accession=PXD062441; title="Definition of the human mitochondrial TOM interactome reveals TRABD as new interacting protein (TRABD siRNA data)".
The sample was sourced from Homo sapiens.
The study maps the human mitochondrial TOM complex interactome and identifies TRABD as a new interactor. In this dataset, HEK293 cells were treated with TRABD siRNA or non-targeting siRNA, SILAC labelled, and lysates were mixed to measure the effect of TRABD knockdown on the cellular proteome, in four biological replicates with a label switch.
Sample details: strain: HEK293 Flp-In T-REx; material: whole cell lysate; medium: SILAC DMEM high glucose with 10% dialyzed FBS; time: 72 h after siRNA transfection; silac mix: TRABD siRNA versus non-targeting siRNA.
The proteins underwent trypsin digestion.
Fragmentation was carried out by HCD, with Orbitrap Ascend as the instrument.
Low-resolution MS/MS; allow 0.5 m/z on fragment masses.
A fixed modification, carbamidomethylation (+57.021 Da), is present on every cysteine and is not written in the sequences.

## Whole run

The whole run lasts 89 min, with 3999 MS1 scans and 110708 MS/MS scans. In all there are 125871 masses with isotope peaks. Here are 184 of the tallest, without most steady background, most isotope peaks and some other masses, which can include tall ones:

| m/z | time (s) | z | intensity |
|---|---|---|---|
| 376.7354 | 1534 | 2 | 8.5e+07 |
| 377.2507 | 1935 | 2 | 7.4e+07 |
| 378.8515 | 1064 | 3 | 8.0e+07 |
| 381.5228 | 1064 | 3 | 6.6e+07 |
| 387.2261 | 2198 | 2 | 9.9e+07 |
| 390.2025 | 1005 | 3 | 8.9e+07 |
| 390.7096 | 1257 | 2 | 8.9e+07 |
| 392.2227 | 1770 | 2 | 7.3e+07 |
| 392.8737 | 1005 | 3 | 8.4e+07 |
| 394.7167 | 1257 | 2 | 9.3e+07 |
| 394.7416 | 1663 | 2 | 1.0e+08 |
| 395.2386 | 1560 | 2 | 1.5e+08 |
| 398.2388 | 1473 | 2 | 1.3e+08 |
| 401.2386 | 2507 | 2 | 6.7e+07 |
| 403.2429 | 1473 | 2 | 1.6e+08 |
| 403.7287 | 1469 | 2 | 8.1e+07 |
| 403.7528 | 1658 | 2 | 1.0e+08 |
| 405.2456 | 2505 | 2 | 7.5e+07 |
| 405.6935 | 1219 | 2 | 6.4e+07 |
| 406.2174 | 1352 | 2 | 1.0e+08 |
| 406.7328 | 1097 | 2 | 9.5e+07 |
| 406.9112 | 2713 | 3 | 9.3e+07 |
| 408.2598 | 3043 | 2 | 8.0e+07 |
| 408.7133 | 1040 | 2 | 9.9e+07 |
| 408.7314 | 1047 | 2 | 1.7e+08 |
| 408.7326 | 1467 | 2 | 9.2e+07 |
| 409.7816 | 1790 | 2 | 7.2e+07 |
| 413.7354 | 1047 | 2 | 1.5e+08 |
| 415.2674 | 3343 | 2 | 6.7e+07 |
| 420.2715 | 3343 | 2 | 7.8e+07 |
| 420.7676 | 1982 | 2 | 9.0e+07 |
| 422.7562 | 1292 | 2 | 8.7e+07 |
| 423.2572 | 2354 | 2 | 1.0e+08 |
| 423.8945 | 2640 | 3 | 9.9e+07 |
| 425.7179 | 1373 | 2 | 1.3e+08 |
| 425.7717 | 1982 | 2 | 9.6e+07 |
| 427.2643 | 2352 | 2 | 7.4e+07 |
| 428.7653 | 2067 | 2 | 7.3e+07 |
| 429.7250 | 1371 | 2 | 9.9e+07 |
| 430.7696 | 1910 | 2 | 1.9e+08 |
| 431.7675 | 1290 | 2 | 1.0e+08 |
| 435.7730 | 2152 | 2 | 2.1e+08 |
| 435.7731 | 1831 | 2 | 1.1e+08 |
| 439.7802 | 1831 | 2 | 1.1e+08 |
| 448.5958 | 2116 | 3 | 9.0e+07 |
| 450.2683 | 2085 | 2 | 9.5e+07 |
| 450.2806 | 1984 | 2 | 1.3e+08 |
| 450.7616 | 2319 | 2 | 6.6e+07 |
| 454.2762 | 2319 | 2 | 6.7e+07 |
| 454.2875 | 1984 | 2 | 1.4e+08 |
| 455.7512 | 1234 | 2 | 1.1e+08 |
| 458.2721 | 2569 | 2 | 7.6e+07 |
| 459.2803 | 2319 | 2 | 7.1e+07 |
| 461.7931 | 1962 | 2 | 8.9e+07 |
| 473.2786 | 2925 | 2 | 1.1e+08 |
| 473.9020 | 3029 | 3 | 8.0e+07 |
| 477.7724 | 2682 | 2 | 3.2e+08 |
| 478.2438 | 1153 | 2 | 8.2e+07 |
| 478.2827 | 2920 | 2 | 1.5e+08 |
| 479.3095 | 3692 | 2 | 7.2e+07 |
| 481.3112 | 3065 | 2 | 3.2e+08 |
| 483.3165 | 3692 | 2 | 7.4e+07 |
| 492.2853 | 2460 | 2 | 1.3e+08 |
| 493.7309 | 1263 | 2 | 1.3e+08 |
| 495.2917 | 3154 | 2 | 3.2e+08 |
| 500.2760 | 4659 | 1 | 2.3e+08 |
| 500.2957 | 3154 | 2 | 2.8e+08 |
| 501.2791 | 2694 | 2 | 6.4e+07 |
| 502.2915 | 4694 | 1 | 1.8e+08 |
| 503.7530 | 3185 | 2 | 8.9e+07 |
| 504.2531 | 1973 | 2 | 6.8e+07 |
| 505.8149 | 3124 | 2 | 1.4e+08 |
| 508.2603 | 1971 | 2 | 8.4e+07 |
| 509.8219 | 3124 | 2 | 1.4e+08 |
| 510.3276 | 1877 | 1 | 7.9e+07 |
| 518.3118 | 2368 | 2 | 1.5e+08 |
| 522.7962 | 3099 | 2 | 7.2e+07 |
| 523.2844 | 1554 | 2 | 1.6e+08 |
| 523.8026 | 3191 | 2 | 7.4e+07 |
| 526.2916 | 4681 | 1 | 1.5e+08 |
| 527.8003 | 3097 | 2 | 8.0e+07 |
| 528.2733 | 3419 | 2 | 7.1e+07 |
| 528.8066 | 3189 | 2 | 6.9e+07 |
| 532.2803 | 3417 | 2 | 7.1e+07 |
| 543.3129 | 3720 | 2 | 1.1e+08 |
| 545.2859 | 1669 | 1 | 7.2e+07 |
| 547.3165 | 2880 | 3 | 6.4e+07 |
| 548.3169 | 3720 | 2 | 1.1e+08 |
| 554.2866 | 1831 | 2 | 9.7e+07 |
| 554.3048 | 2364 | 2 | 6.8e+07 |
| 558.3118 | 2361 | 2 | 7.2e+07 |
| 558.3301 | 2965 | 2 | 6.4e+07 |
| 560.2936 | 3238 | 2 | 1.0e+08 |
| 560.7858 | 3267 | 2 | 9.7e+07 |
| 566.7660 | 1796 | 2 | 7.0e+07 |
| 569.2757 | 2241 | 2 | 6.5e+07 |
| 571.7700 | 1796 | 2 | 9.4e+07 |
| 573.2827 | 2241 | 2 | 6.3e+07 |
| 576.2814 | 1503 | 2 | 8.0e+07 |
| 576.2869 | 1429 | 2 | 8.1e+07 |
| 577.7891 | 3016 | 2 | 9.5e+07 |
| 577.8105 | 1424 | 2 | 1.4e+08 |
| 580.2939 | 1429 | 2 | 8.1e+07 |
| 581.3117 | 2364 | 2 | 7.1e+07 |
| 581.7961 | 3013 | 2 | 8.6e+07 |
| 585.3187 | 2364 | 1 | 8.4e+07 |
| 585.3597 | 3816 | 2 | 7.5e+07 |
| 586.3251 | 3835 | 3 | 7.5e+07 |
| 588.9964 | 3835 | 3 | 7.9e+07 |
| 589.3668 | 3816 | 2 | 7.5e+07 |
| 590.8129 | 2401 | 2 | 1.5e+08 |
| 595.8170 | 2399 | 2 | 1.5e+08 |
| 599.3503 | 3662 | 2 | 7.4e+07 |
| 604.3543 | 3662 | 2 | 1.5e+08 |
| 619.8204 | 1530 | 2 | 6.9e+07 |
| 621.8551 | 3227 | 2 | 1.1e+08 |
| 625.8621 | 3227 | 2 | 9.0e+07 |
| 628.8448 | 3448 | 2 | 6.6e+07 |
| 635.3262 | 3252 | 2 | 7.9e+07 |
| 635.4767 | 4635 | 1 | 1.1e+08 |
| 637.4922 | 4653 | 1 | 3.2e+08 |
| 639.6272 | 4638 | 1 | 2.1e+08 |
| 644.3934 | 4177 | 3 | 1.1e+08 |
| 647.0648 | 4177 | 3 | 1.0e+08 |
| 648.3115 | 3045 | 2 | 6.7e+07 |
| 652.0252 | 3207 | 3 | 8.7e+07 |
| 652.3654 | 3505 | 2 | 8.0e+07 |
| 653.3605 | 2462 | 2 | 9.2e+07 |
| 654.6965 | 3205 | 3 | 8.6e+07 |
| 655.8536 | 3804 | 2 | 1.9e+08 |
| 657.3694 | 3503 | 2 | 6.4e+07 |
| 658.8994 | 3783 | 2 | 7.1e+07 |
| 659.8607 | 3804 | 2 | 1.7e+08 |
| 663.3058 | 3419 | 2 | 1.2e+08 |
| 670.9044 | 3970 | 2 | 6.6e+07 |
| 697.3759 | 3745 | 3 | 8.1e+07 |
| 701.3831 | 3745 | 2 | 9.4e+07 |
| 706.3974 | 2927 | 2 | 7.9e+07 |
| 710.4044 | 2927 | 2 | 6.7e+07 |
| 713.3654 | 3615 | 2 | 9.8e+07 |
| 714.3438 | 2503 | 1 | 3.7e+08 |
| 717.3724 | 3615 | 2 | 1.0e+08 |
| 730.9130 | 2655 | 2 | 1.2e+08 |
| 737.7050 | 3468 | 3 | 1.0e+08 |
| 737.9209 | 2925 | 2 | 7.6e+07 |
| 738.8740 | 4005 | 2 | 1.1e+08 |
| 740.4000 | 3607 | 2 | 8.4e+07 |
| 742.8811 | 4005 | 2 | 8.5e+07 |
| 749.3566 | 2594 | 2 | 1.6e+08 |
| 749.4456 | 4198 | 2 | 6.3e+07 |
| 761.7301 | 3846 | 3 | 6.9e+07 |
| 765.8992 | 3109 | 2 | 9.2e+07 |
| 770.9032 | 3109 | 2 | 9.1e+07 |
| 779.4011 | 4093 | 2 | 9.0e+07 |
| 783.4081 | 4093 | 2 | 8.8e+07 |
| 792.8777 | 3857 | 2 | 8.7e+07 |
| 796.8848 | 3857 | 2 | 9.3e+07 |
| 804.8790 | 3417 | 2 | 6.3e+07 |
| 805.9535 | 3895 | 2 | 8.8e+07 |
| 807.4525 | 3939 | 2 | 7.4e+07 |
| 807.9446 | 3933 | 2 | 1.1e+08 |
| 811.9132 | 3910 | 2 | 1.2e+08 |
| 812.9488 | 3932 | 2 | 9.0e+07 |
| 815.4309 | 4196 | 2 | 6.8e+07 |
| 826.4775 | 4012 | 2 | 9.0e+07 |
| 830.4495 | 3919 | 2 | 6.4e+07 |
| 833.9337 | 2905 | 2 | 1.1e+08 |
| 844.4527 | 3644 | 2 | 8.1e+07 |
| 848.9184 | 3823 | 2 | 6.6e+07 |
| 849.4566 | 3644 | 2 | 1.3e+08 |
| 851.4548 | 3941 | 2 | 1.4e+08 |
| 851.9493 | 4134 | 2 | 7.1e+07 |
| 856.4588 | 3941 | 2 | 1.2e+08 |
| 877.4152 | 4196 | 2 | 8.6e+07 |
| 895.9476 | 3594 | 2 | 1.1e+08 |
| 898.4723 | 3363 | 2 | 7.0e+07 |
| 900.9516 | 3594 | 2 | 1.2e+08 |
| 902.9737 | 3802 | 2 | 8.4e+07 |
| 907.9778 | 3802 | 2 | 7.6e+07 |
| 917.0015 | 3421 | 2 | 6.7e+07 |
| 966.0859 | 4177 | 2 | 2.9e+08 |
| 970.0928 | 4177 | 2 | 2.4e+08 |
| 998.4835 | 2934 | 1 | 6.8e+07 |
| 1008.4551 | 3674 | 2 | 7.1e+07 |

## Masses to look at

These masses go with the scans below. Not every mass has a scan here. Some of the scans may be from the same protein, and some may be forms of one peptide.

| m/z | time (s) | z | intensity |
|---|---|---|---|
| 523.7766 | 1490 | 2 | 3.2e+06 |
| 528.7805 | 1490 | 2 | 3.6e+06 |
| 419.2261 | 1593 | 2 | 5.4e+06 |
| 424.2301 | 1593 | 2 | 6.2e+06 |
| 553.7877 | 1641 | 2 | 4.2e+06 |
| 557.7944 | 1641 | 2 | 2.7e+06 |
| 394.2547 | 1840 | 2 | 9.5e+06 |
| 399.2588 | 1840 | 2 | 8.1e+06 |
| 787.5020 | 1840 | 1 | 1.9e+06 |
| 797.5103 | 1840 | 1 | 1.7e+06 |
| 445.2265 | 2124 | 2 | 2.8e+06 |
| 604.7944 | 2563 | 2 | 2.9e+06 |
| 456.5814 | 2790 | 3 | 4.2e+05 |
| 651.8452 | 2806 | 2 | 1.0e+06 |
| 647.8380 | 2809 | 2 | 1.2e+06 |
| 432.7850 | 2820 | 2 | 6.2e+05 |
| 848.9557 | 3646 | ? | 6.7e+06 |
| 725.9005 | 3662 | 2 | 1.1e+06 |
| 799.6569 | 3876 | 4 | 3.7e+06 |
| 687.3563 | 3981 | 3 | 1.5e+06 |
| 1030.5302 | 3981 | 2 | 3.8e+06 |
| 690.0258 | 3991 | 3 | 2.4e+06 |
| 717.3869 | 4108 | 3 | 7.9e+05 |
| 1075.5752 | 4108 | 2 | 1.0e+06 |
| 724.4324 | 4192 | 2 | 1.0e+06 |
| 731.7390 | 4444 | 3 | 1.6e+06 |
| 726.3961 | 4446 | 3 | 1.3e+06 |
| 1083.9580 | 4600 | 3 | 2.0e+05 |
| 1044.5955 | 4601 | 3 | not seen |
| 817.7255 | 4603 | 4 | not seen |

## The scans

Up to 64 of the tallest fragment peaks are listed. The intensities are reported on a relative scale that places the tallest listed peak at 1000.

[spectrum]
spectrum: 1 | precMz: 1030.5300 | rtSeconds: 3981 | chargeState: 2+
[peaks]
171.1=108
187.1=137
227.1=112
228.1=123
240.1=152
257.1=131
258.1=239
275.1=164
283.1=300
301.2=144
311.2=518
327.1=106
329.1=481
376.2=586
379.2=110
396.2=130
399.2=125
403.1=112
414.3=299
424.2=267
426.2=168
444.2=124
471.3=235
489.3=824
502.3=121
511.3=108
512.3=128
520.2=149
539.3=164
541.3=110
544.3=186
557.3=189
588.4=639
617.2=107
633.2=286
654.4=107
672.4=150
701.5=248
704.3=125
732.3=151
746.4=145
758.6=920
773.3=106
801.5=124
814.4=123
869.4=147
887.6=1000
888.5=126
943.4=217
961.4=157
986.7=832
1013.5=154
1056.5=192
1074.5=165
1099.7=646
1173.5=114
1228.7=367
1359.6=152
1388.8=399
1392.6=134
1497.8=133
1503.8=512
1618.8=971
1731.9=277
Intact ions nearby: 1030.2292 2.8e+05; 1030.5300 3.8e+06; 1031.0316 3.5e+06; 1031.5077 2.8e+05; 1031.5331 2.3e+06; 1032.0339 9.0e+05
Best hit: LGGTIDDCELVEGLVLTQK (confident, 99%)
From: T-complex protein 1 subunit delta (CCT4, P50991)
Fragment ions: 171.1 b(2) | 228.1 b(3) | 257.1 y(2)-18 | 258.1 y(2)-17 | 275.1 y(2) | 301.2 a(4) | 311.2 b(4)-18 | 329.1 b(4) | 376.2 y(3) | 414.3 a(5) | 424.2 b(5)-18 | 471.3 y(4)-18 | 489.3 y(4) | 539.3 b(6)-18 | 557.3 b(6) | 588.4 y(5) | 654.4 b(7)-18 | 672.4 b(7) | 701.5 y(6) | 758.6 y(7) | 814.4 b(8)-18 | 869.4 y(8)-18 | 887.6 y(8) | 888.5 y(8)+i | 943.4 b(9)-18 | 961.4 b(9) | 986.7 y(9) | 1056.5 b(10)-18 | 1074.5 b(10) | 1099.7 y(10) | 1173.5 b(11) | 1228.7 y(11) | 1359.6 b(13) | 1388.8 y(12) | 1503.8 y(13) | 1618.8 y(14) | 1731.9 y(15)

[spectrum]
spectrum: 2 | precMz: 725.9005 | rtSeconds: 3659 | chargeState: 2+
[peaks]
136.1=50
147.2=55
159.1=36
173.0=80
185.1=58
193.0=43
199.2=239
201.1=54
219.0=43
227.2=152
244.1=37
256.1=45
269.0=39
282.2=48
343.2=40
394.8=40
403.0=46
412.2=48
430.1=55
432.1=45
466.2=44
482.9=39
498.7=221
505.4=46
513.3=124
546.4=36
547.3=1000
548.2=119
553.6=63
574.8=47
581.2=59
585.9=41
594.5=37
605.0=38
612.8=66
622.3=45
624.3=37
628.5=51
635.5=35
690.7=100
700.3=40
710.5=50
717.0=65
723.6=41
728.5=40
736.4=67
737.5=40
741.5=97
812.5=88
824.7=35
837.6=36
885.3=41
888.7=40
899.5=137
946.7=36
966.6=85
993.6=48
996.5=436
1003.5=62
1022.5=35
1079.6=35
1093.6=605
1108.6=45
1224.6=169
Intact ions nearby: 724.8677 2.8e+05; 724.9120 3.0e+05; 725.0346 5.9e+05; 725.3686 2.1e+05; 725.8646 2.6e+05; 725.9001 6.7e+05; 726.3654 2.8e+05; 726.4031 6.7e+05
Best hit: IIMPPSALDQLSR(+10) (confident, 99%)
From: Ubiquitin recognition factor in ER-associated degradation protein 1 (UFD1, Q92890)
Fragment ions: 185.1 y(1) | 199.2 a(2) | 227.2 b(2) | 498.7 y(9)(2+) | 513.3 y(4) | 547.3 y(10)(2+) | 612.8 y(11)(2+) | 710.5 b(7) | 717.0 prec-18(2+) | 741.5 y(6) | 812.5 y(7) | 899.5 y(8) | 996.5 y(9) | 1093.6 y(10) | 1224.6 y(11)

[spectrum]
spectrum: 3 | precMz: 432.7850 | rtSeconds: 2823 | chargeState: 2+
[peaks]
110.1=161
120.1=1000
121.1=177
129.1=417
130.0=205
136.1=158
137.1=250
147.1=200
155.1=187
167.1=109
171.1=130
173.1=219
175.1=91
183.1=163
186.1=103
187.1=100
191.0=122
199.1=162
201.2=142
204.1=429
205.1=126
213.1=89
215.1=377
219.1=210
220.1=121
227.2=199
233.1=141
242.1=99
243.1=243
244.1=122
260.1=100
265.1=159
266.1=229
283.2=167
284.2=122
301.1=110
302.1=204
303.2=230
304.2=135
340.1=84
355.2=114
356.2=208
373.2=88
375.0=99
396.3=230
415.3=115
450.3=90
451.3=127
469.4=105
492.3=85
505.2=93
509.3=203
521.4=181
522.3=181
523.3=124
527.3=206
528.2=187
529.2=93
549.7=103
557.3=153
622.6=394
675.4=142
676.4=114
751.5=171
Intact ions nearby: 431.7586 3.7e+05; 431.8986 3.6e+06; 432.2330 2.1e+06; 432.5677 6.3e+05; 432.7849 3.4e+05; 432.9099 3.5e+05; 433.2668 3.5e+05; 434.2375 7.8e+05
Best hit: LELLLQK(+8) (probable, 85%) / LELILQK(+8) (unlikely, 5%) / LEILLQK(+8) (unlikely, 5%)
The sequence fits with Ile and with Leu.
From: Cohesin subunit SA-2 (STAG2, Q8N3U4) (or a close relative)
Fragment ions (top candidate): 137.1 y(1)-18 | 155.1 y(1) | 215.1 a(2) | 243.1 b(2) | 283.2 y(2) | 356.2 b(3) | 396.3 y(3) | 451.3 b(4)-18 | 469.4 b(4) | 509.3 y(4) | 622.6 y(5) | 751.5 y(6)

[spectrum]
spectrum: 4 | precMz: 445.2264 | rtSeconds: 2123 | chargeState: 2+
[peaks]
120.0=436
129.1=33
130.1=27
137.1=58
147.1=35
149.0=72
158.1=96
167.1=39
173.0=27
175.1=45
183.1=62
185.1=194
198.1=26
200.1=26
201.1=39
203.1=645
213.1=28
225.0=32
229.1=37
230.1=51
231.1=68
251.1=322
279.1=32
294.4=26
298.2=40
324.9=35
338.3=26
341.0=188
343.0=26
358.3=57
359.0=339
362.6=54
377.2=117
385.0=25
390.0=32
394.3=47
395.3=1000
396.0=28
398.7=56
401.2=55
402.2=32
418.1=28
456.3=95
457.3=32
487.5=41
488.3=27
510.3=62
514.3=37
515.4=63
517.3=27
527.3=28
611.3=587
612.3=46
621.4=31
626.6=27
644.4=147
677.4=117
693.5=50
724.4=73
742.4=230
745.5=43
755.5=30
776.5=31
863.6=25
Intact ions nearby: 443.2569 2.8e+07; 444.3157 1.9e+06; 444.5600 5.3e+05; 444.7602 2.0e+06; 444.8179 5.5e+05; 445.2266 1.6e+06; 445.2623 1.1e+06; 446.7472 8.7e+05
Best hit: FMTDPIR(+10) (confident, 99%)
From: Eukaryotic initiation factor 4A-III (EIF4A3, P38919)
Fragment ions: 185.1 y(1) | 251.1 a(2) | 279.1 b(2) | 298.2 y(2) | 377.2 y(3)-18 | 395.3 y(3) | 510.3 y(4) | 611.3 y(5) | 612.3 y(5)+i | 677.4 a(6) | 724.4 y(6)-18 | 742.4 y(6)

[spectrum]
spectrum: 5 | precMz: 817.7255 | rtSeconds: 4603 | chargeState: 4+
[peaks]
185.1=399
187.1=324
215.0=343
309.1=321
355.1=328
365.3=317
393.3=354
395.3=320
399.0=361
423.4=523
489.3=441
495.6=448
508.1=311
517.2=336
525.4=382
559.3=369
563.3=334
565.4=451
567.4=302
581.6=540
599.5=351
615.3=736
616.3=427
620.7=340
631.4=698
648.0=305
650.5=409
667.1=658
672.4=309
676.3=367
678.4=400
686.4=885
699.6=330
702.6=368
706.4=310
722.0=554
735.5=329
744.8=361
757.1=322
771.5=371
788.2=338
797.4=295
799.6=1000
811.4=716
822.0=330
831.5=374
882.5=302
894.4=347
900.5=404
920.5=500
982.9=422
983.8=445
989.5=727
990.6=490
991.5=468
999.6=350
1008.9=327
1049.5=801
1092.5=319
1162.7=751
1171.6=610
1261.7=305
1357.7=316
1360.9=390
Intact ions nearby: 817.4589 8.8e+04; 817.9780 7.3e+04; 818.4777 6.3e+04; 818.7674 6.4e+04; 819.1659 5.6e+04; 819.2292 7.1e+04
Best hit: K(+8)GGISNILEELVVQPLLVSVSALTLATETVR(+10) (confident, 99%)
From: T-complex protein 1 subunit delta (CCT4, P50991)
Fragment ions: 185.1 y(1) | 525.4 b(10)(2+) | 615.3 y(5) | 631.4 b(12)(2+) | 678.4 b(7) | 686.4 y(6) | 799.6 y(7) | 900.5 y(8) | 920.5 b(9) | 999.6 b(19)(2+) | 1049.5 b(10) or b(20)(2+) | 1092.5 b(21)(2+) | 1162.7 b(11) | 1171.6 y(11) | 1261.7 b(12) | 1357.7 y(13) | 1360.9 b(13)

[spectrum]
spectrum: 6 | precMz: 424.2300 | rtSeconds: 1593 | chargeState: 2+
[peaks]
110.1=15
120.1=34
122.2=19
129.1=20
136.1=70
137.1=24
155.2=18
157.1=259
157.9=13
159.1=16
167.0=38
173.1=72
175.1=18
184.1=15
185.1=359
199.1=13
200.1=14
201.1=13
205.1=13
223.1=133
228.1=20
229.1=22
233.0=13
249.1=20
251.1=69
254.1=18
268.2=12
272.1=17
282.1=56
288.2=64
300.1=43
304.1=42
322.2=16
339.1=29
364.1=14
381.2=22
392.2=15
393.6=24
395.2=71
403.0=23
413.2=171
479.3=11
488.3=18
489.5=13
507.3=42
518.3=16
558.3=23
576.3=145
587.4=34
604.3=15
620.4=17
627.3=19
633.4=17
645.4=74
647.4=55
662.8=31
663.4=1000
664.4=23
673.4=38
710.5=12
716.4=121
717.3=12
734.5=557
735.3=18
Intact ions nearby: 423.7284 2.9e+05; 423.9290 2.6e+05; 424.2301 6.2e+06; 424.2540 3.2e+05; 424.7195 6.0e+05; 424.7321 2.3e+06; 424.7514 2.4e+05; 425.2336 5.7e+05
Best hit: LASYLDR(+10) (confident, 99%)
From: Keratin, type I cytoskeletal 18 (KRT18, P05783) (or a close relative)
Fragment ions: 136.1 immonium Y | 157.1 a(2) | 185.1 y(1) or b(2) | 282.1 y(2)-18 | 300.1 y(2) | 395.2 y(3)-18 | 413.2 y(3) | 558.3 y(4)-18 | 576.3 y(4) | 663.4 y(5) | 664.4 y(5)+i | 716.4 y(6)-18 | 734.5 y(6) | 735.3 y(6)+i

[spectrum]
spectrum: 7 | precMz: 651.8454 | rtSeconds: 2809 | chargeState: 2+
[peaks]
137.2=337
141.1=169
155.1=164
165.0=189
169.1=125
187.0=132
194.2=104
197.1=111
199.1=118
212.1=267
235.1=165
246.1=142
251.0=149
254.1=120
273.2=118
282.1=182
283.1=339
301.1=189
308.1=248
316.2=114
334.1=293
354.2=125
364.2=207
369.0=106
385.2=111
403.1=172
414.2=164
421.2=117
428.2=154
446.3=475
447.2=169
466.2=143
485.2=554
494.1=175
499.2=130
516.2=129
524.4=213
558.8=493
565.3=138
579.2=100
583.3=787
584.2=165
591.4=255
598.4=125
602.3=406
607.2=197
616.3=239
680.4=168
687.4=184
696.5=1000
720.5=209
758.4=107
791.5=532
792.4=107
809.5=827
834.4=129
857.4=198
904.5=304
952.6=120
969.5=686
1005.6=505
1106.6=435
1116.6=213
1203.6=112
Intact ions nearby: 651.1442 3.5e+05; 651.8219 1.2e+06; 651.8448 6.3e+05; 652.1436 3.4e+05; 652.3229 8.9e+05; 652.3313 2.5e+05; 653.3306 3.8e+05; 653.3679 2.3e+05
Best hit: VPTTLAEYCIK(+8) (confident, 99%)
From: Ubiquitin-conjugating enzyme E2 R2 (UBE2R2, Q712K3)
Fragment ions: 137.2 y(1)-18 | 155.1 y(1) | 169.1 a(2) | 197.1 b(2) | 428.2 y(3) | 565.3 b(6)-18 | 583.3 b(6) | 584.2 b(6)+i | 591.4 y(4) | 602.3 y(10)(2+) | 720.5 y(5) | 791.5 y(6) | 792.4 y(6)+i | 857.4 b(8)-18 | 904.5 y(7) | 1005.6 y(8) | 1106.6 y(9) | 1203.6 y(10)

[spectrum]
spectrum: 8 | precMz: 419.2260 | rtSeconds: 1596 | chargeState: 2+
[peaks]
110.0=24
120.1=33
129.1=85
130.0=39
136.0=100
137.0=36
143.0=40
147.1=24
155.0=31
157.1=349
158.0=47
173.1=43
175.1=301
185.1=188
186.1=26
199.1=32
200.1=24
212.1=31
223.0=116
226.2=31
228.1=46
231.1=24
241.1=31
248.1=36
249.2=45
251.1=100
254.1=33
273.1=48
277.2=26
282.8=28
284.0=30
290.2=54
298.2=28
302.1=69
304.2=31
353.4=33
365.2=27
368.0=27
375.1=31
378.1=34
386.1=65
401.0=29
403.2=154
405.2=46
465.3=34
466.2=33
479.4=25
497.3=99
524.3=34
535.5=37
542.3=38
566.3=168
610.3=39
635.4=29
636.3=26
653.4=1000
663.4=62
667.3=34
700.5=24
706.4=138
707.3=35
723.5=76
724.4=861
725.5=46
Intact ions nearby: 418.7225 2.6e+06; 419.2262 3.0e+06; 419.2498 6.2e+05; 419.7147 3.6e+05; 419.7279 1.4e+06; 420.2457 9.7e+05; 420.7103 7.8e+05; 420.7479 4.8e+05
Relative to scan 6, this peptide measures about 10.01 Da lighter. Moved by the same mass: that scan's y(2) to 290.2, y(3) to 403.2, y(4) to 566.3, y(5) to 653.4, y(6) to 724.4.
Best hit: LASYLDR (confident, 99%)
From: Keratin, type I cytoskeletal 18 (KRT18, P05783) (or a close relative)
Fragment ions: 136.0 immonium Y | 157.1 a(2) or y(1)-18 | 175.1 y(1) | 185.1 b(2) | 254.1 b(3)-18 | 290.2 y(2) | 403.2 y(3) | 566.3 y(4) | 653.4 y(5) | 663.4 b(6) | 706.4 y(6)-18 | 724.4 y(6) | 725.5 y(6)+i

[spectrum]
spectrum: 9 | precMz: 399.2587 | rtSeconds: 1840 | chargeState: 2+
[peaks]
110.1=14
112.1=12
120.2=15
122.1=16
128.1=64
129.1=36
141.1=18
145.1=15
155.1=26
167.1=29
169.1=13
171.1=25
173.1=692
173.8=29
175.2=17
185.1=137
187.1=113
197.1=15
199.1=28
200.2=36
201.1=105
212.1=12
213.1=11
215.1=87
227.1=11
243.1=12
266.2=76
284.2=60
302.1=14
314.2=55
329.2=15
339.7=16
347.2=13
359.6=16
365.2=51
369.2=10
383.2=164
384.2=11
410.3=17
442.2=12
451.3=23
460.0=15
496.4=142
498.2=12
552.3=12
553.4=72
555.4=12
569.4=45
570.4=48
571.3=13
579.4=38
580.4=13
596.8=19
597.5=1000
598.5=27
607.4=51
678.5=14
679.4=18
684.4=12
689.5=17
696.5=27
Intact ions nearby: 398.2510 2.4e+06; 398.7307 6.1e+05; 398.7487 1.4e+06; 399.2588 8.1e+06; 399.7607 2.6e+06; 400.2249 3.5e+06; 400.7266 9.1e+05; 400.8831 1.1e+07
Best hit: TVTIVVR(+10) (confident, 99%)
From: T-complex protein 1 subunit delta (CCT4, P50991)
Fragment ions: 167.1 y(1)-18 | 173.1 a(2) | 185.1 y(1) | 201.1 b(2) | 266.2 y(2)-18 | 365.2 y(3)-18 | 383.2 y(3) | 384.2 y(3)+i | 496.4 y(4) | 579.4 y(5)-18 | 597.5 y(5) | 598.5 y(5)+i | 696.5 y(6)

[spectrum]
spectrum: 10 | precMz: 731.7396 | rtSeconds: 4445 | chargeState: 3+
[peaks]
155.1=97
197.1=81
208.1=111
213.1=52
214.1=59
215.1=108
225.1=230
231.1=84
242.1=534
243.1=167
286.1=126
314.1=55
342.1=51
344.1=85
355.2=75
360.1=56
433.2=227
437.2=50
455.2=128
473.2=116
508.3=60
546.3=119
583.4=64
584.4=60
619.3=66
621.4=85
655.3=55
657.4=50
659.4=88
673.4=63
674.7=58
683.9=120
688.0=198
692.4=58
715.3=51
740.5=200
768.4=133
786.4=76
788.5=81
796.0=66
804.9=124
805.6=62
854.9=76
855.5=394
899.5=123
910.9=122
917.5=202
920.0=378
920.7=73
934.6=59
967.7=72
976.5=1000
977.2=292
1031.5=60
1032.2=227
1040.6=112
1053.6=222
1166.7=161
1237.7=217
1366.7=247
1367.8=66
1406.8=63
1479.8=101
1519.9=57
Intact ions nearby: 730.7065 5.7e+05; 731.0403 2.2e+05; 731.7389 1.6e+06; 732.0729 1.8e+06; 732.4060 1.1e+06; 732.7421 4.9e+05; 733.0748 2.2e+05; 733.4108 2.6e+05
Best hit: LQLETEIEALK(+8)EELLFMK(+8) (confident, 99%)
From: Keratin, type I cytoskeletal 18 (KRT18, P05783) (or a close relative)
Fragment ions: 155.1 y(1) | 214.1 a(2) | 225.1 b(2)-17 | 242.1 b(2) | 286.1 y(2) | 355.2 b(3) | 433.2 y(3) | 546.3 y(4) | 619.3 y(10)(2+) | 659.4 y(5) | 683.9 y(11)(2+) | 740.5 y(12)(2+) | 768.4 b(13)(2+) | 788.5 y(6) | 796.0 y(13)-18(2+) | 804.9 y(13)(2+) | 855.5 y(14)(2+) | 899.5 y(7)-18 | 917.5 y(7) | 920.0 y(15)(2+) | 967.7 y(16)-18(2+) | 976.5 y(16)(2+) | 1031.5 y(17)-18(2+) | 1040.6 y(17)(2+) | 1053.6 y(8) | 1166.7 y(9) | 1237.7 y(10) | 1366.7 y(11) | 1367.8 y(11)+i | 1479.8 y(12)

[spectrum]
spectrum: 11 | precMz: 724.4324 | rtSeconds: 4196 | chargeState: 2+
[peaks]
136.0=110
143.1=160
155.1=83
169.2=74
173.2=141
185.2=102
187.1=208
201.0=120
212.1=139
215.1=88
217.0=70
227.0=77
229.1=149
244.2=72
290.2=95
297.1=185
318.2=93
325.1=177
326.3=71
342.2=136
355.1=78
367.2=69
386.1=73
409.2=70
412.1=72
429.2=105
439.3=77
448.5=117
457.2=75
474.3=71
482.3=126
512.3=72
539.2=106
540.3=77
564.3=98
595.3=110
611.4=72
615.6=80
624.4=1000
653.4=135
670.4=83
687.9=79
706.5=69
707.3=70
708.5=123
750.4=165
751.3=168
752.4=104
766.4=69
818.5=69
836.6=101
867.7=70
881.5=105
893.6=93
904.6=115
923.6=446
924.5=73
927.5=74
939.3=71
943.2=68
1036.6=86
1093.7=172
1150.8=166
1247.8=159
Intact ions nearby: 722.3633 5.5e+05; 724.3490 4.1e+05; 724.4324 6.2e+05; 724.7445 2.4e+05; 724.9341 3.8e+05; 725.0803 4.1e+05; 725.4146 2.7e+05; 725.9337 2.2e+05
Best hit: ISPGGISQILDLVK(+8) (confident, 99%)
From: DNA primase large subunit (PRIM2, P49643)
Fragment ions: 155.1 y(1) | 173.2 a(2) | 201.0 b(2) | 367.2 y(3) | 482.3 y(4) | 595.3 y(5) or b(7)-17 | 615.6 y(12)-18(2+) | 624.4 y(12)(2+) | 708.5 y(6) | 836.6 y(7) | 923.6 y(8) | 924.5 y(8)+i | 1036.6 y(9) | 1093.7 y(10) | 1150.8 y(11) | 1247.8 y(12)

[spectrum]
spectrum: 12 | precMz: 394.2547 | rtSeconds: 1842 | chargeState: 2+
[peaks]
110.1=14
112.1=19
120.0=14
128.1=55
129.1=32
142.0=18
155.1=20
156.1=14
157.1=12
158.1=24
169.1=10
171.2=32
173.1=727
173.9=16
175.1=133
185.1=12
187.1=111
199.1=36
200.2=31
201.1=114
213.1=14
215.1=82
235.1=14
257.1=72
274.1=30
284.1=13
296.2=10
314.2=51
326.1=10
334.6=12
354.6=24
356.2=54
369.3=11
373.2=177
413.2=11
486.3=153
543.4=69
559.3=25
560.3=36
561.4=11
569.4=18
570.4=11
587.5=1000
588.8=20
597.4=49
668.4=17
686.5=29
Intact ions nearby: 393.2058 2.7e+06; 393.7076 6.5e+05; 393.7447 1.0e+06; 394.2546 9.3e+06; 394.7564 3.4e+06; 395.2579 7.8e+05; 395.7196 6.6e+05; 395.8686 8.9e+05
Against scan 9, this peptide measures about 10.01 Da lighter. Shared peaks include scan 9's b(2). Moved by the same mass: scan 9's y(1) to 175.1, y(3) to 373.2, y(4) to 486.3, y(5) to 587.5, y(6) to 686.5.
Best hit: TVTIVVR (confident, 99%)
From: T-complex protein 1 subunit delta (CCT4, P50991)
Fragment ions: 158.1 y(1)-17 | 173.1 a(2) | 175.1 y(1) | 201.1 b(2) | 257.1 y(2)-17 | 356.2 y(3)-17 | 373.2 y(3) | 486.3 y(4) | 587.5 y(5) | 686.5 y(6)

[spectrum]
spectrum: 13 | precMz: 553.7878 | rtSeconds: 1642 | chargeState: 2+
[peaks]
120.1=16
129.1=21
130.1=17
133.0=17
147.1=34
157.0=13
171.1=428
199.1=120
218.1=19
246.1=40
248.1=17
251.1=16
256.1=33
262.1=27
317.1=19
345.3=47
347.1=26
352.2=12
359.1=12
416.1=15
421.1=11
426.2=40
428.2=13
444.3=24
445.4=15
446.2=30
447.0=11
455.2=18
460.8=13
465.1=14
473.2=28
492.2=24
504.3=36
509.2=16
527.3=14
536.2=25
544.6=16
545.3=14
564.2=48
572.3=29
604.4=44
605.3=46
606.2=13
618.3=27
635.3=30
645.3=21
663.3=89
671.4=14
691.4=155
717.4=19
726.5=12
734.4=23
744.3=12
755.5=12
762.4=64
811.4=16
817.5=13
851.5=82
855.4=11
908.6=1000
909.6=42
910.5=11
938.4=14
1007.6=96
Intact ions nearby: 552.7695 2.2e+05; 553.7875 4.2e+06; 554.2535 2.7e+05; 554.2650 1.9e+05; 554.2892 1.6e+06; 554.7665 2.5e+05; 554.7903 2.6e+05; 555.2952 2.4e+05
Best hit: VVGCSCVVVK (confident, 99%)
From: Small ribosomal subunit protein eS12 (RPS12, P25398)
Fragment ions: 129.1 y(1)-18 | 147.1 y(1) | 171.1 a(2) | 199.1 b(2) | 246.1 y(2) | 256.1 b(3) | 345.3 y(3) | 444.3 y(4) | 504.3 y(9)(2+) | 604.4 y(5) | 635.3 a(6) | 645.3 b(6)-18 | 663.3 b(6) | 691.4 y(6) | 734.4 a(7) | 762.4 b(7) | 851.5 y(7) | 908.6 y(8) | 909.6 y(8)+i | 1007.6 y(9)

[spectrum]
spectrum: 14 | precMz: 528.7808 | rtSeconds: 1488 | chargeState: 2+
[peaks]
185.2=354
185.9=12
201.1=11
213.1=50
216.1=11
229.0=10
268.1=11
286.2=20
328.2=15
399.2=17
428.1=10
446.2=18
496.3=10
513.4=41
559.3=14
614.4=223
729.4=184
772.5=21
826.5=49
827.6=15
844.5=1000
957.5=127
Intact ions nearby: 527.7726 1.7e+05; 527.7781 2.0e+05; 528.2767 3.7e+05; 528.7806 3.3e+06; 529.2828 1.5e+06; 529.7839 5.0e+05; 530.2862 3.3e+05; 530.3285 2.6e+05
Best hit: VIDDTNITR(+10) (confident, 99%)
From: Keratin, type I cytoskeletal 18 (KRT18, P05783) (or a close relative)
Fragment ions: 185.2 y(1) or a(2) | 213.1 b(2) | 286.2 y(2) | 328.2 b(3) | 513.4 y(4) | 614.4 y(5) | 729.4 y(6) | 826.5 y(7)-18 | 827.6 y(7)-18+i | 844.5 y(7) | 957.5 y(8)

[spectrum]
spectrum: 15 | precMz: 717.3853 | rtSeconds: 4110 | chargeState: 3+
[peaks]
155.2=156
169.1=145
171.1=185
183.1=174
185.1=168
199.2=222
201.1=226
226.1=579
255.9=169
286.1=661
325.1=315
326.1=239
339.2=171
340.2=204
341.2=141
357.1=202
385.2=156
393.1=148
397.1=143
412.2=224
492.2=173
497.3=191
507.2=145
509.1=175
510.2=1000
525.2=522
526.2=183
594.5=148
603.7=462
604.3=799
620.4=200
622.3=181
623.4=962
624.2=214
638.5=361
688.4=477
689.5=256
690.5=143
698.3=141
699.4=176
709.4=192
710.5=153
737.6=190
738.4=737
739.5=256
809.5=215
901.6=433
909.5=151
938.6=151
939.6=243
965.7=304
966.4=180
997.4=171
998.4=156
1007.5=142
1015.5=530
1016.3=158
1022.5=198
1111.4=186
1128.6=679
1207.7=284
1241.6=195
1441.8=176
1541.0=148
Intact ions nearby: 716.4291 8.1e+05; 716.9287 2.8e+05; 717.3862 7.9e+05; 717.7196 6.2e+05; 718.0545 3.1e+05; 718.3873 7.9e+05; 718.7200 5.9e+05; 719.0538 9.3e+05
Best hit: GLDVPQVSLIINYDLPNNR(+10) (confident, 99%)
From: Eukaryotic initiation factor 4A-III (EIF4A3, P38919)
Fragment ions: 171.1 b(2) | 185.1 y(1) | 255.9 y(4)(2+) | 286.1 b(3) | 385.2 b(4) | 492.2 y(4)-18 | 510.2 y(4) | 623.4 y(5) | 624.2 y(5)+i | 709.4 b(7) | 738.4 y(6) | 739.5 y(6)+i | 901.6 y(7) | 909.5 b(9) | 997.4 y(8)-18 | 1015.5 y(8) | 1016.3 y(8)+i | 1022.5 b(10) | 1128.6 y(9) | 1241.6 y(10) | 1441.8 y(12) | 1541.0 y(13)

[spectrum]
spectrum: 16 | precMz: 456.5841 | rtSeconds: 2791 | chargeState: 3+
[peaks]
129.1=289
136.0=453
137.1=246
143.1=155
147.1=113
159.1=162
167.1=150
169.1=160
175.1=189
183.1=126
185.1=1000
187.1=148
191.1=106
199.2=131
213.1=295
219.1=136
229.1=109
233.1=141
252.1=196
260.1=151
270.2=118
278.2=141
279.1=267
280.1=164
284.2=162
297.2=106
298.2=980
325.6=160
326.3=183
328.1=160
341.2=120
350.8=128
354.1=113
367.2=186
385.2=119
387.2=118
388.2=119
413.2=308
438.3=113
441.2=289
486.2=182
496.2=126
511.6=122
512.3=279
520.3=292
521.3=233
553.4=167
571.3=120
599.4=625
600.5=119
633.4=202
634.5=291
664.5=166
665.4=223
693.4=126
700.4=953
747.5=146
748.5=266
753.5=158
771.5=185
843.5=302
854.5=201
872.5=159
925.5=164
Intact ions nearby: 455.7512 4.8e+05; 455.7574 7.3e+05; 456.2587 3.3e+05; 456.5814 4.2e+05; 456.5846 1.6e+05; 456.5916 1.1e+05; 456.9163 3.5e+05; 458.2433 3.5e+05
Best hit: VIDPATATSVDLR(+10) (confident, 99%)
From: T-complex protein 1 subunit delta (CCT4, P50991)
Fragment ions: 167.1 y(1)-18 | 185.1 y(1) | 213.1 b(2) | 298.2 y(2) | 328.1 b(3) | 350.8 y(6)(2+) | 385.2 b(8)(2+) | 413.2 y(3) | 496.2 b(5) | 512.3 y(4) | 599.4 y(5) | 600.5 y(5)+i | 700.4 y(6) | 771.5 y(7) | 872.5 y(8)

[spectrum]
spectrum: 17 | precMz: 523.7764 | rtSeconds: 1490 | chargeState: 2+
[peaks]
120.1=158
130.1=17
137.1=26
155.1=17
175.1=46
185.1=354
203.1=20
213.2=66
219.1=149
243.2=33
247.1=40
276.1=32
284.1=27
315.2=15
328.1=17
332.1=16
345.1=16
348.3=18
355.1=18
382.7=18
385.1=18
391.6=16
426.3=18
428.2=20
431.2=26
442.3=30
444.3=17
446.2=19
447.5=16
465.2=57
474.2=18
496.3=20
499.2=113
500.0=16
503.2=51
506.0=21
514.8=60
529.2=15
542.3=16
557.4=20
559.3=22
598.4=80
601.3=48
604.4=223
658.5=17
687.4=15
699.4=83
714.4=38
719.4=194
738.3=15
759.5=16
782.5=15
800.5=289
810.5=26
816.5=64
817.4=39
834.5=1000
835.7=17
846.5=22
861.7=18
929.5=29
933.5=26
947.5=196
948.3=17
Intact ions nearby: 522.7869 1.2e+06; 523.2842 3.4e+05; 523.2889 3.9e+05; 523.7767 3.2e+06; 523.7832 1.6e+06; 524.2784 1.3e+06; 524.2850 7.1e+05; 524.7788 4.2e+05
Relative to scan 14, the neutral mass is about 10.01 Da lighter. Shared peaks include that scan's b(2). Moved by the same mass: scan 14's y(2) to 276.1, y(4) to 503.2, y(5) to 604.4, y(6) to 719.4, y(7) to 834.5.
Best hit: VIDDTNITR (confident, 99%)
From: Keratin, type I cytoskeletal 18 (KRT18, P05783) (or a close relative)
Fragment ions: 175.1 y(1) | 185.1 a(2) | 213.2 b(2) | 243.2 y(4)-18(2+) | 276.1 y(2) | 465.2 y(8)-18(2+) | 503.2 y(4) | 514.8 prec-18(2+) | 604.4 y(5) | 719.4 y(6) | 816.5 y(7)-18 | 834.5 y(7) | 929.5 y(8)-18 | 947.5 y(8)

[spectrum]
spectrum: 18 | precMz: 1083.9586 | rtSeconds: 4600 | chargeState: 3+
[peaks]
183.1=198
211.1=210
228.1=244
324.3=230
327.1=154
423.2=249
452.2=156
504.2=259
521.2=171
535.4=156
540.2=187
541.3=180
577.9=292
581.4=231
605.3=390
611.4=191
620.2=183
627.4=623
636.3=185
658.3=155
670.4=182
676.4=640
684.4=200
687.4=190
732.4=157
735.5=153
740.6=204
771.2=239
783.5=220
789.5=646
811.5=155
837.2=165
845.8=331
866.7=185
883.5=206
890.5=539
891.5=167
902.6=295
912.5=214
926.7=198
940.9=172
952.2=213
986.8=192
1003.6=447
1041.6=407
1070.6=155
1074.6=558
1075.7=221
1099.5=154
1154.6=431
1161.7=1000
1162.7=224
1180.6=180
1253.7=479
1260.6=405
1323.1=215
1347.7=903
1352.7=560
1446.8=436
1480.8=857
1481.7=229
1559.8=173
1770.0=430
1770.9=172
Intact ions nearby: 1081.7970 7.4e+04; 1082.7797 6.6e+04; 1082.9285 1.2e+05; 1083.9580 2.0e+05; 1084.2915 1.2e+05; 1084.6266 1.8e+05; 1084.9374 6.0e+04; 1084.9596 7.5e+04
Best hit: KGGISNILEELVVQPLLVSVSALTLATETVR (confident, 99%)
From: T-complex protein 1 subunit delta (CCT4, P50991)
Fragment ions: 504.2 y(4) | 521.2 b(10)(2+) | 540.2 b(6)-17 | 577.9 b(11)(2+) | 581.4 y(11)(2+) | 605.3 y(5) | 627.4 b(12)(2+) | 658.3 y(6)-18 | 670.4 b(7) | 676.4 y(6) | 783.5 b(8) | 789.5 y(7) | 837.2 y(16)(2+) or b(16)-18(2+) | 845.8 b(16)(2+) | 890.5 y(8) | 891.5 y(8)+i | 902.6 b(17)(2+) | 912.5 b(9) | 952.2 b(18)(2+) | 986.8 b(19)-18(2+) | 1003.6 y(9) | 1041.6 b(10) | 1074.6 y(10) | 1075.7 y(10)+i | 1154.6 b(11) | 1161.7 y(11) | 1162.7 y(11)+i | 1180.6 b(23)(2+) | 1253.7 b(12) | 1260.6 y(12) | 1323.1 b(26)(2+) | 1347.7 y(13) | 1352.7 b(13) | 1446.8 y(14) | 1480.8 b(14) | 1481.7 b(14)+i | 1770.0 y(17) | 1770.9 y(17)+i

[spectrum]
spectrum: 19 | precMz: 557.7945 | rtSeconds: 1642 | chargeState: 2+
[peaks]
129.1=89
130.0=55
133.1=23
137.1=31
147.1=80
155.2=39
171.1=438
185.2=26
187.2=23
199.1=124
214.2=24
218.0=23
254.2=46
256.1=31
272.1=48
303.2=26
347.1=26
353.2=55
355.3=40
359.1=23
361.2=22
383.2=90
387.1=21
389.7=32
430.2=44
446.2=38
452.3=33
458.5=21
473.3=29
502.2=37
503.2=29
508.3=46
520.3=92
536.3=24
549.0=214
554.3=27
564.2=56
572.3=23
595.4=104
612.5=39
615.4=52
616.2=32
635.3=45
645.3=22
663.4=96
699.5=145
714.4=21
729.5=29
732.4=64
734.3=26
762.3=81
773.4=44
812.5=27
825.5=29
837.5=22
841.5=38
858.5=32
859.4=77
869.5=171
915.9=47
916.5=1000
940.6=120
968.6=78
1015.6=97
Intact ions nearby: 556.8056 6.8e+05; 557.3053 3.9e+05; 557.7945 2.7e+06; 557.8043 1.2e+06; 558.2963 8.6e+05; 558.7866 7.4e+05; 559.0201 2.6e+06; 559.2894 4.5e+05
Relative to scan 13, this peptide measures about 8.01 Da heavier. Recurring here: scan 13's b(2), b(3), b(6) and b(7). Shifted by that mass: that scan's y(1) to 155.2, y(2) to 254.2, y(3) to 353.2, y(4) to 452.3, y(5) to 612.5.
Best hit: VVGCSCVVVK(+8) (confident, 99%)
From: Small ribosomal subunit protein eS12 (RPS12, P25398)
Fragment ions: 137.1 y(1)-18 | 155.2 y(1) | 171.1 a(2) | 199.1 b(2) | 254.2 y(2) | 256.1 b(3) | 353.2 y(3) | 452.3 y(4) | 508.3 y(9)(2+) | 549.0 prec-18(2+) | 595.4 y(5)-17 | 612.5 y(5) | 635.3 a(6) | 645.3 b(6)-18 | 663.4 b(6) | 699.5 y(6) | 734.3 a(7) | 762.3 b(7) | 841.5 y(7)-18 | 859.4 y(7) | 916.5 y(8) | 1015.6 y(9)

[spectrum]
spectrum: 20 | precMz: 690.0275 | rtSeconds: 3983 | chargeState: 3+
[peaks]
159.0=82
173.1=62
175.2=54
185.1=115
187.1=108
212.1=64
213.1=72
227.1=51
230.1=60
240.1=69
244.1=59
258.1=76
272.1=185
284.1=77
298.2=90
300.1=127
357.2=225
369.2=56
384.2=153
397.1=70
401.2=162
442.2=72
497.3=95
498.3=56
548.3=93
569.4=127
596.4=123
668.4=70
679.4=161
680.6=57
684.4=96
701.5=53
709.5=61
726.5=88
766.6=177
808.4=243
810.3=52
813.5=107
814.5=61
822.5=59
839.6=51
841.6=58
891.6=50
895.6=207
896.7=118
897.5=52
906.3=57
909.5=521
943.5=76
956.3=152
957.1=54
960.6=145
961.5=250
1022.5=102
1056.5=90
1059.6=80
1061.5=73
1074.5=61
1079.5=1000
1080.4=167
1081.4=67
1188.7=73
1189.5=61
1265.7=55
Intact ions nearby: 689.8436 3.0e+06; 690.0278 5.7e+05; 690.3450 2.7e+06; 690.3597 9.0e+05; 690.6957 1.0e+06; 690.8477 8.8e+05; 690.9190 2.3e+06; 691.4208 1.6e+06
Against scan 1, the neutral mass is about 8.02 Da heavier. The peaks in common include that scan's b(9) and b(10). Shifted by that mass: that scan's y(3) to 384.2, y(4) to 497.3, y(5) to 596.4, y(6) to 709.5, y(7) to 766.6.
Best hit: LGGTIDDCELVEGLVLTQK(+8) (confident, 99%)
From: T-complex protein 1 subunit delta (CCT4, P50991)
Fragment ions: 384.2 y(3) | 442.2 b(5) | 497.3 y(4) | 596.4 y(5) | 684.4 prec-18(3+) | 709.5 y(6) | 766.6 y(7) | 895.6 y(8) | 896.7 y(8)+i | 943.5 b(9)-18 | 961.5 b(9) | 1056.5 b(10)-18 | 1074.5 b(10)

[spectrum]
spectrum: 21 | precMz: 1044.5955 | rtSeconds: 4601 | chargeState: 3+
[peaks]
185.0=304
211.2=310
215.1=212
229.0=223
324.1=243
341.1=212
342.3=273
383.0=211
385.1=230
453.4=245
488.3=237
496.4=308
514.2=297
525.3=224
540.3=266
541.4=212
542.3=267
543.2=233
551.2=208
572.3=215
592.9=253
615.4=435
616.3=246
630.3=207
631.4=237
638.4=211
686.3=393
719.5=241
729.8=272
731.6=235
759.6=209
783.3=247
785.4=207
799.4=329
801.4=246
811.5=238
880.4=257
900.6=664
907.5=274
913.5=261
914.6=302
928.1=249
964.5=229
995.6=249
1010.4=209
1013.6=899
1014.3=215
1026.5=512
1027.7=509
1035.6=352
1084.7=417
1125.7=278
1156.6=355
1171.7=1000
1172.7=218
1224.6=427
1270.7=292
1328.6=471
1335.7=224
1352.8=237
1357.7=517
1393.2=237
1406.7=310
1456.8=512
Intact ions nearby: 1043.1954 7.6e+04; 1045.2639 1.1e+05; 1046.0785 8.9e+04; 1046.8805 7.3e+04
Against scan 5, the neutral mass is about 136.11 Da lighter. The peaks in common include scan 5's y(1), y(5), y(6), y(7), y(8), y(11) and y(13). Moved by the same mass: scan 5's b(7) to 542.3 (b(6) here), b(11) to 1026.5 (b(10) here), b(12) to 1125.7 (b(11) here), b(13) to 1224.6 (b(12) here).
Best hit: GGISNILEELVVQPLLVSVSALTLATETVR(+10) (confident, 99%)
From: T-complex protein 1 subunit delta (CCT4, P50991)
Fragment ions: 185.0 y(1) | 215.1 b(5)(2+) | 514.2 y(4) | 525.3 b(6)-17 | 542.3 b(6) | 615.4 y(5) | 638.4 b(7)-17 | 686.3 y(6) | 785.4 y(15)(2+) | 799.4 y(7) | 900.6 y(8) | 913.5 b(9) | 1013.6 y(9) | 1026.5 b(10) | 1084.7 y(10) | 1125.7 b(11) | 1171.7 y(11) | 1172.7 y(11)+i | 1224.6 b(12) | 1270.7 y(12) | 1335.7 b(13)-17 | 1352.8 b(13) | 1357.7 y(13) | 1456.8 y(14)

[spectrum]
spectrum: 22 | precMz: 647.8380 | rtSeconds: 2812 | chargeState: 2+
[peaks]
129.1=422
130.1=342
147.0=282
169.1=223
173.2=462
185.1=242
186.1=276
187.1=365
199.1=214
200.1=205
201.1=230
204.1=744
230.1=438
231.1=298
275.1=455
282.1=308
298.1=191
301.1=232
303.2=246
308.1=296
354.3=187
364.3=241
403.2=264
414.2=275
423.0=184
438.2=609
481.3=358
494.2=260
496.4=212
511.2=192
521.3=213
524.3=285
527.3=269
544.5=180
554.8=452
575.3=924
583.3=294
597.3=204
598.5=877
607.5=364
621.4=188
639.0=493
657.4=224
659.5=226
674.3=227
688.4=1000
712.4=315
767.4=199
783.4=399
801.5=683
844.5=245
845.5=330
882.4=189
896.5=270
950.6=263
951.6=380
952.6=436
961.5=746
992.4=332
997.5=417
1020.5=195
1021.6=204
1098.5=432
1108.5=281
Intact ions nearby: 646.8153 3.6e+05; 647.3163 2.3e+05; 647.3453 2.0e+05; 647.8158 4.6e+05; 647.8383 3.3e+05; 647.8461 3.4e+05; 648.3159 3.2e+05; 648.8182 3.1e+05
Compared with scan 7, the neutral mass is about 8.01 Da lighter. Moved by the same mass: that scan's y(1) to 147.0, y(5) to 712.4, y(6) to 783.4, y(7) to 896.5, y(8) to 997.5.
Best hit: VPTTLAEYCIK (confident, 99%)
From: Ubiquitin-conjugating enzyme E2 R2 (UBE2R2, Q712K3)
Fragment ions: 129.1 y(1)-18 | 147.0 y(1) | 169.1 a(2) | 298.1 b(3) | 403.2 y(3)-17 | 583.3 y(4) or b(6) | 598.5 y(10)(2+) | 639.0 prec-18(2+) | 712.4 y(5) | 783.4 y(6) | 896.5 y(7) | 997.5 y(8) | 1098.5 y(9)

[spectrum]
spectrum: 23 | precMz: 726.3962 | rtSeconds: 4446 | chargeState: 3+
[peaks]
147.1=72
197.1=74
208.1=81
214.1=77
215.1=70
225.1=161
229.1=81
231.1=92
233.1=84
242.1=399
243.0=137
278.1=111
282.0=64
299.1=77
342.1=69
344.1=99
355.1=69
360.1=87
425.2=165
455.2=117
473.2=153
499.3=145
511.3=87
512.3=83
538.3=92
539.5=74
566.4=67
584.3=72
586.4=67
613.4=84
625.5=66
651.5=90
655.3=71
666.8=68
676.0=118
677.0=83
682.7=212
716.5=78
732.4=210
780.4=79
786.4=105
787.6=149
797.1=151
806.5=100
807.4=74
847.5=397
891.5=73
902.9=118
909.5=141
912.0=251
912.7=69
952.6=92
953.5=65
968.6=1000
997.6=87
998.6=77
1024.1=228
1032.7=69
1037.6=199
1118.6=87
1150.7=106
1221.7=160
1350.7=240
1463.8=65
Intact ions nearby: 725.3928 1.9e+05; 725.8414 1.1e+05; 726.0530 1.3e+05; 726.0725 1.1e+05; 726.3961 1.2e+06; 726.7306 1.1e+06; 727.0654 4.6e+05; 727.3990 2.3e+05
Relative to scan 10, the neutral mass is about 16.03 Da lighter. Recurring here: scan 10's b(2) and b(3). Moved by the same mass, divided by the ion's charge: scan 10's y(8) to 1037.6, y(9) to 1150.7, y(10) to 1221.7, y(11) to 1350.7, y(11)(2+) to 676.0.
Best hit: LQLETEIEALKEELLFMK (confident, 99%)
From: Keratin, type I cytoskeletal 18 (KRT18, P05783) (or a close relative)
Fragment ions: 147.1 y(1) | 214.1 a(2) | 225.1 b(2)-17 | 242.1 b(2) | 278.1 y(2) | 355.1 b(3) | 425.2 y(3) | 455.2 y(7)(2+) | 538.3 y(4) | 651.5 y(5) | 676.0 y(11)(2+) | 732.4 y(12)(2+) | 780.4 y(6) | 797.1 y(13)(2+) | 847.5 y(14)(2+) | 891.5 y(7)-18 | 909.5 y(7) | 912.0 y(15)(2+) | 968.6 y(16)(2+) | 1032.7 y(17)(2+) | 1037.6 y(8) | 1150.7 y(9) | 1221.7 y(10) | 1350.7 y(11) | 1463.8 y(12)

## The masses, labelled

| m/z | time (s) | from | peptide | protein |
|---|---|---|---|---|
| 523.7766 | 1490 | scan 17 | VIDDTNITR | KRT18 (or a close relative) |
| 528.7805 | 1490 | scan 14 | VIDDTNITR(+10) | KRT18 (or a close relative) |
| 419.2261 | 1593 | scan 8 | LASYLDR | KRT18 (or a close relative) |
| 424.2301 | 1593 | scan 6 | LASYLDR(+10) | KRT18 (or a close relative) |
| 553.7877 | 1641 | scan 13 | VVGCSCVVVK | RPS12 |
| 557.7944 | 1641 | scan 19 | VVGCSCVVVK(+8) | RPS12 |
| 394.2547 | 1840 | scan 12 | TVTIVVR | CCT4 |
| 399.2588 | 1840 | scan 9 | TVTIVVR(+10) | CCT4 |
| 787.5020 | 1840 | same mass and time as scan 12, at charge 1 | TVTIVVR | CCT4 |
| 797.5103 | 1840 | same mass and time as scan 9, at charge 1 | TVTIVVR(+10) | CCT4 |
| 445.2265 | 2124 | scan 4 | FMTDPIR(+10) | EIF4A3 |
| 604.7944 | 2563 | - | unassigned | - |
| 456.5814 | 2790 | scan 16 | VIDPATATSVDLR(+10) | CCT4 |
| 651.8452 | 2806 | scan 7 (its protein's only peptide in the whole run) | VPTTLAEYCIK(+8) | UBE2R2 (rests on one peptide) |
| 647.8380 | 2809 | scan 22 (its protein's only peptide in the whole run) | VPTTLAEYCIK | UBE2R2 (rests on one peptide) |
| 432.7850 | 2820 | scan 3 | LELLLQK(+8) | STAG2 (or a close relative) |
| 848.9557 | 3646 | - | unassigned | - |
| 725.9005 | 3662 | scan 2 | IIMPPSALDQLSR(+10) | UFD1 |
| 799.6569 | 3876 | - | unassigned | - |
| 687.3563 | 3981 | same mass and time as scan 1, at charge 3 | LGGTIDDCELVEGLVLTQK | CCT4 |
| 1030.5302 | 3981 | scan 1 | LGGTIDDCELVEGLVLTQK | CCT4 |
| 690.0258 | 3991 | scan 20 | LGGTIDDCELVEGLVLTQK(+8) | CCT4 |
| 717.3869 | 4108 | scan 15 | GLDVPQVSLIINYDLPNNR(+10) | EIF4A3 |
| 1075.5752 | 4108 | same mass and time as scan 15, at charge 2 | GLDVPQVSLIINYDLPNNR(+10) | EIF4A3 |
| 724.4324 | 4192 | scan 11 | ISPGGISQILDLVK(+8) | PRIM2 |
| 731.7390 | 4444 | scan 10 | LQLETEIEALK(+8)EELLFMK(+8) | KRT18 (or a close relative) |
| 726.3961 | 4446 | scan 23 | LQLETEIEALKEELLFMK | KRT18 (or a close relative) |
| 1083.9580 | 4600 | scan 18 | KGGISNILEELVVQPLLVSVSALTLATETVR | CCT4 |
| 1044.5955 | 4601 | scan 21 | GGISNILEELVVQPLLVSVSALTLATETVR(+10) | CCT4 |
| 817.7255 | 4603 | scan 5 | K(+8)GGISNILEELVVQPLLVSVSALTLATETVR(+10) | CCT4 |

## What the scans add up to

- Scans 1, 5, 9, 12, 16, 18, 20 and 21: 5 peptides of T-complex protein 1 subunit delta (CCT4, P50991). These scans cover residues 194-206, 214-232, 385-391 and 497-527 of its 539 residues.
- Scans 4 and 15: 2 peptides of Eukaryotic initiation factor 4A-III (EIF4A3, P38919). These scans cover residues 232-238 and 340-358 of its 411 residues.
- Scans 6, 8, 10, 14, 17 and 23: 3 peptides of Keratin, type I cytoskeletal 18 (KRT18, P05783). These scans cover residues 91-97 and 188-214 of its 430 residues.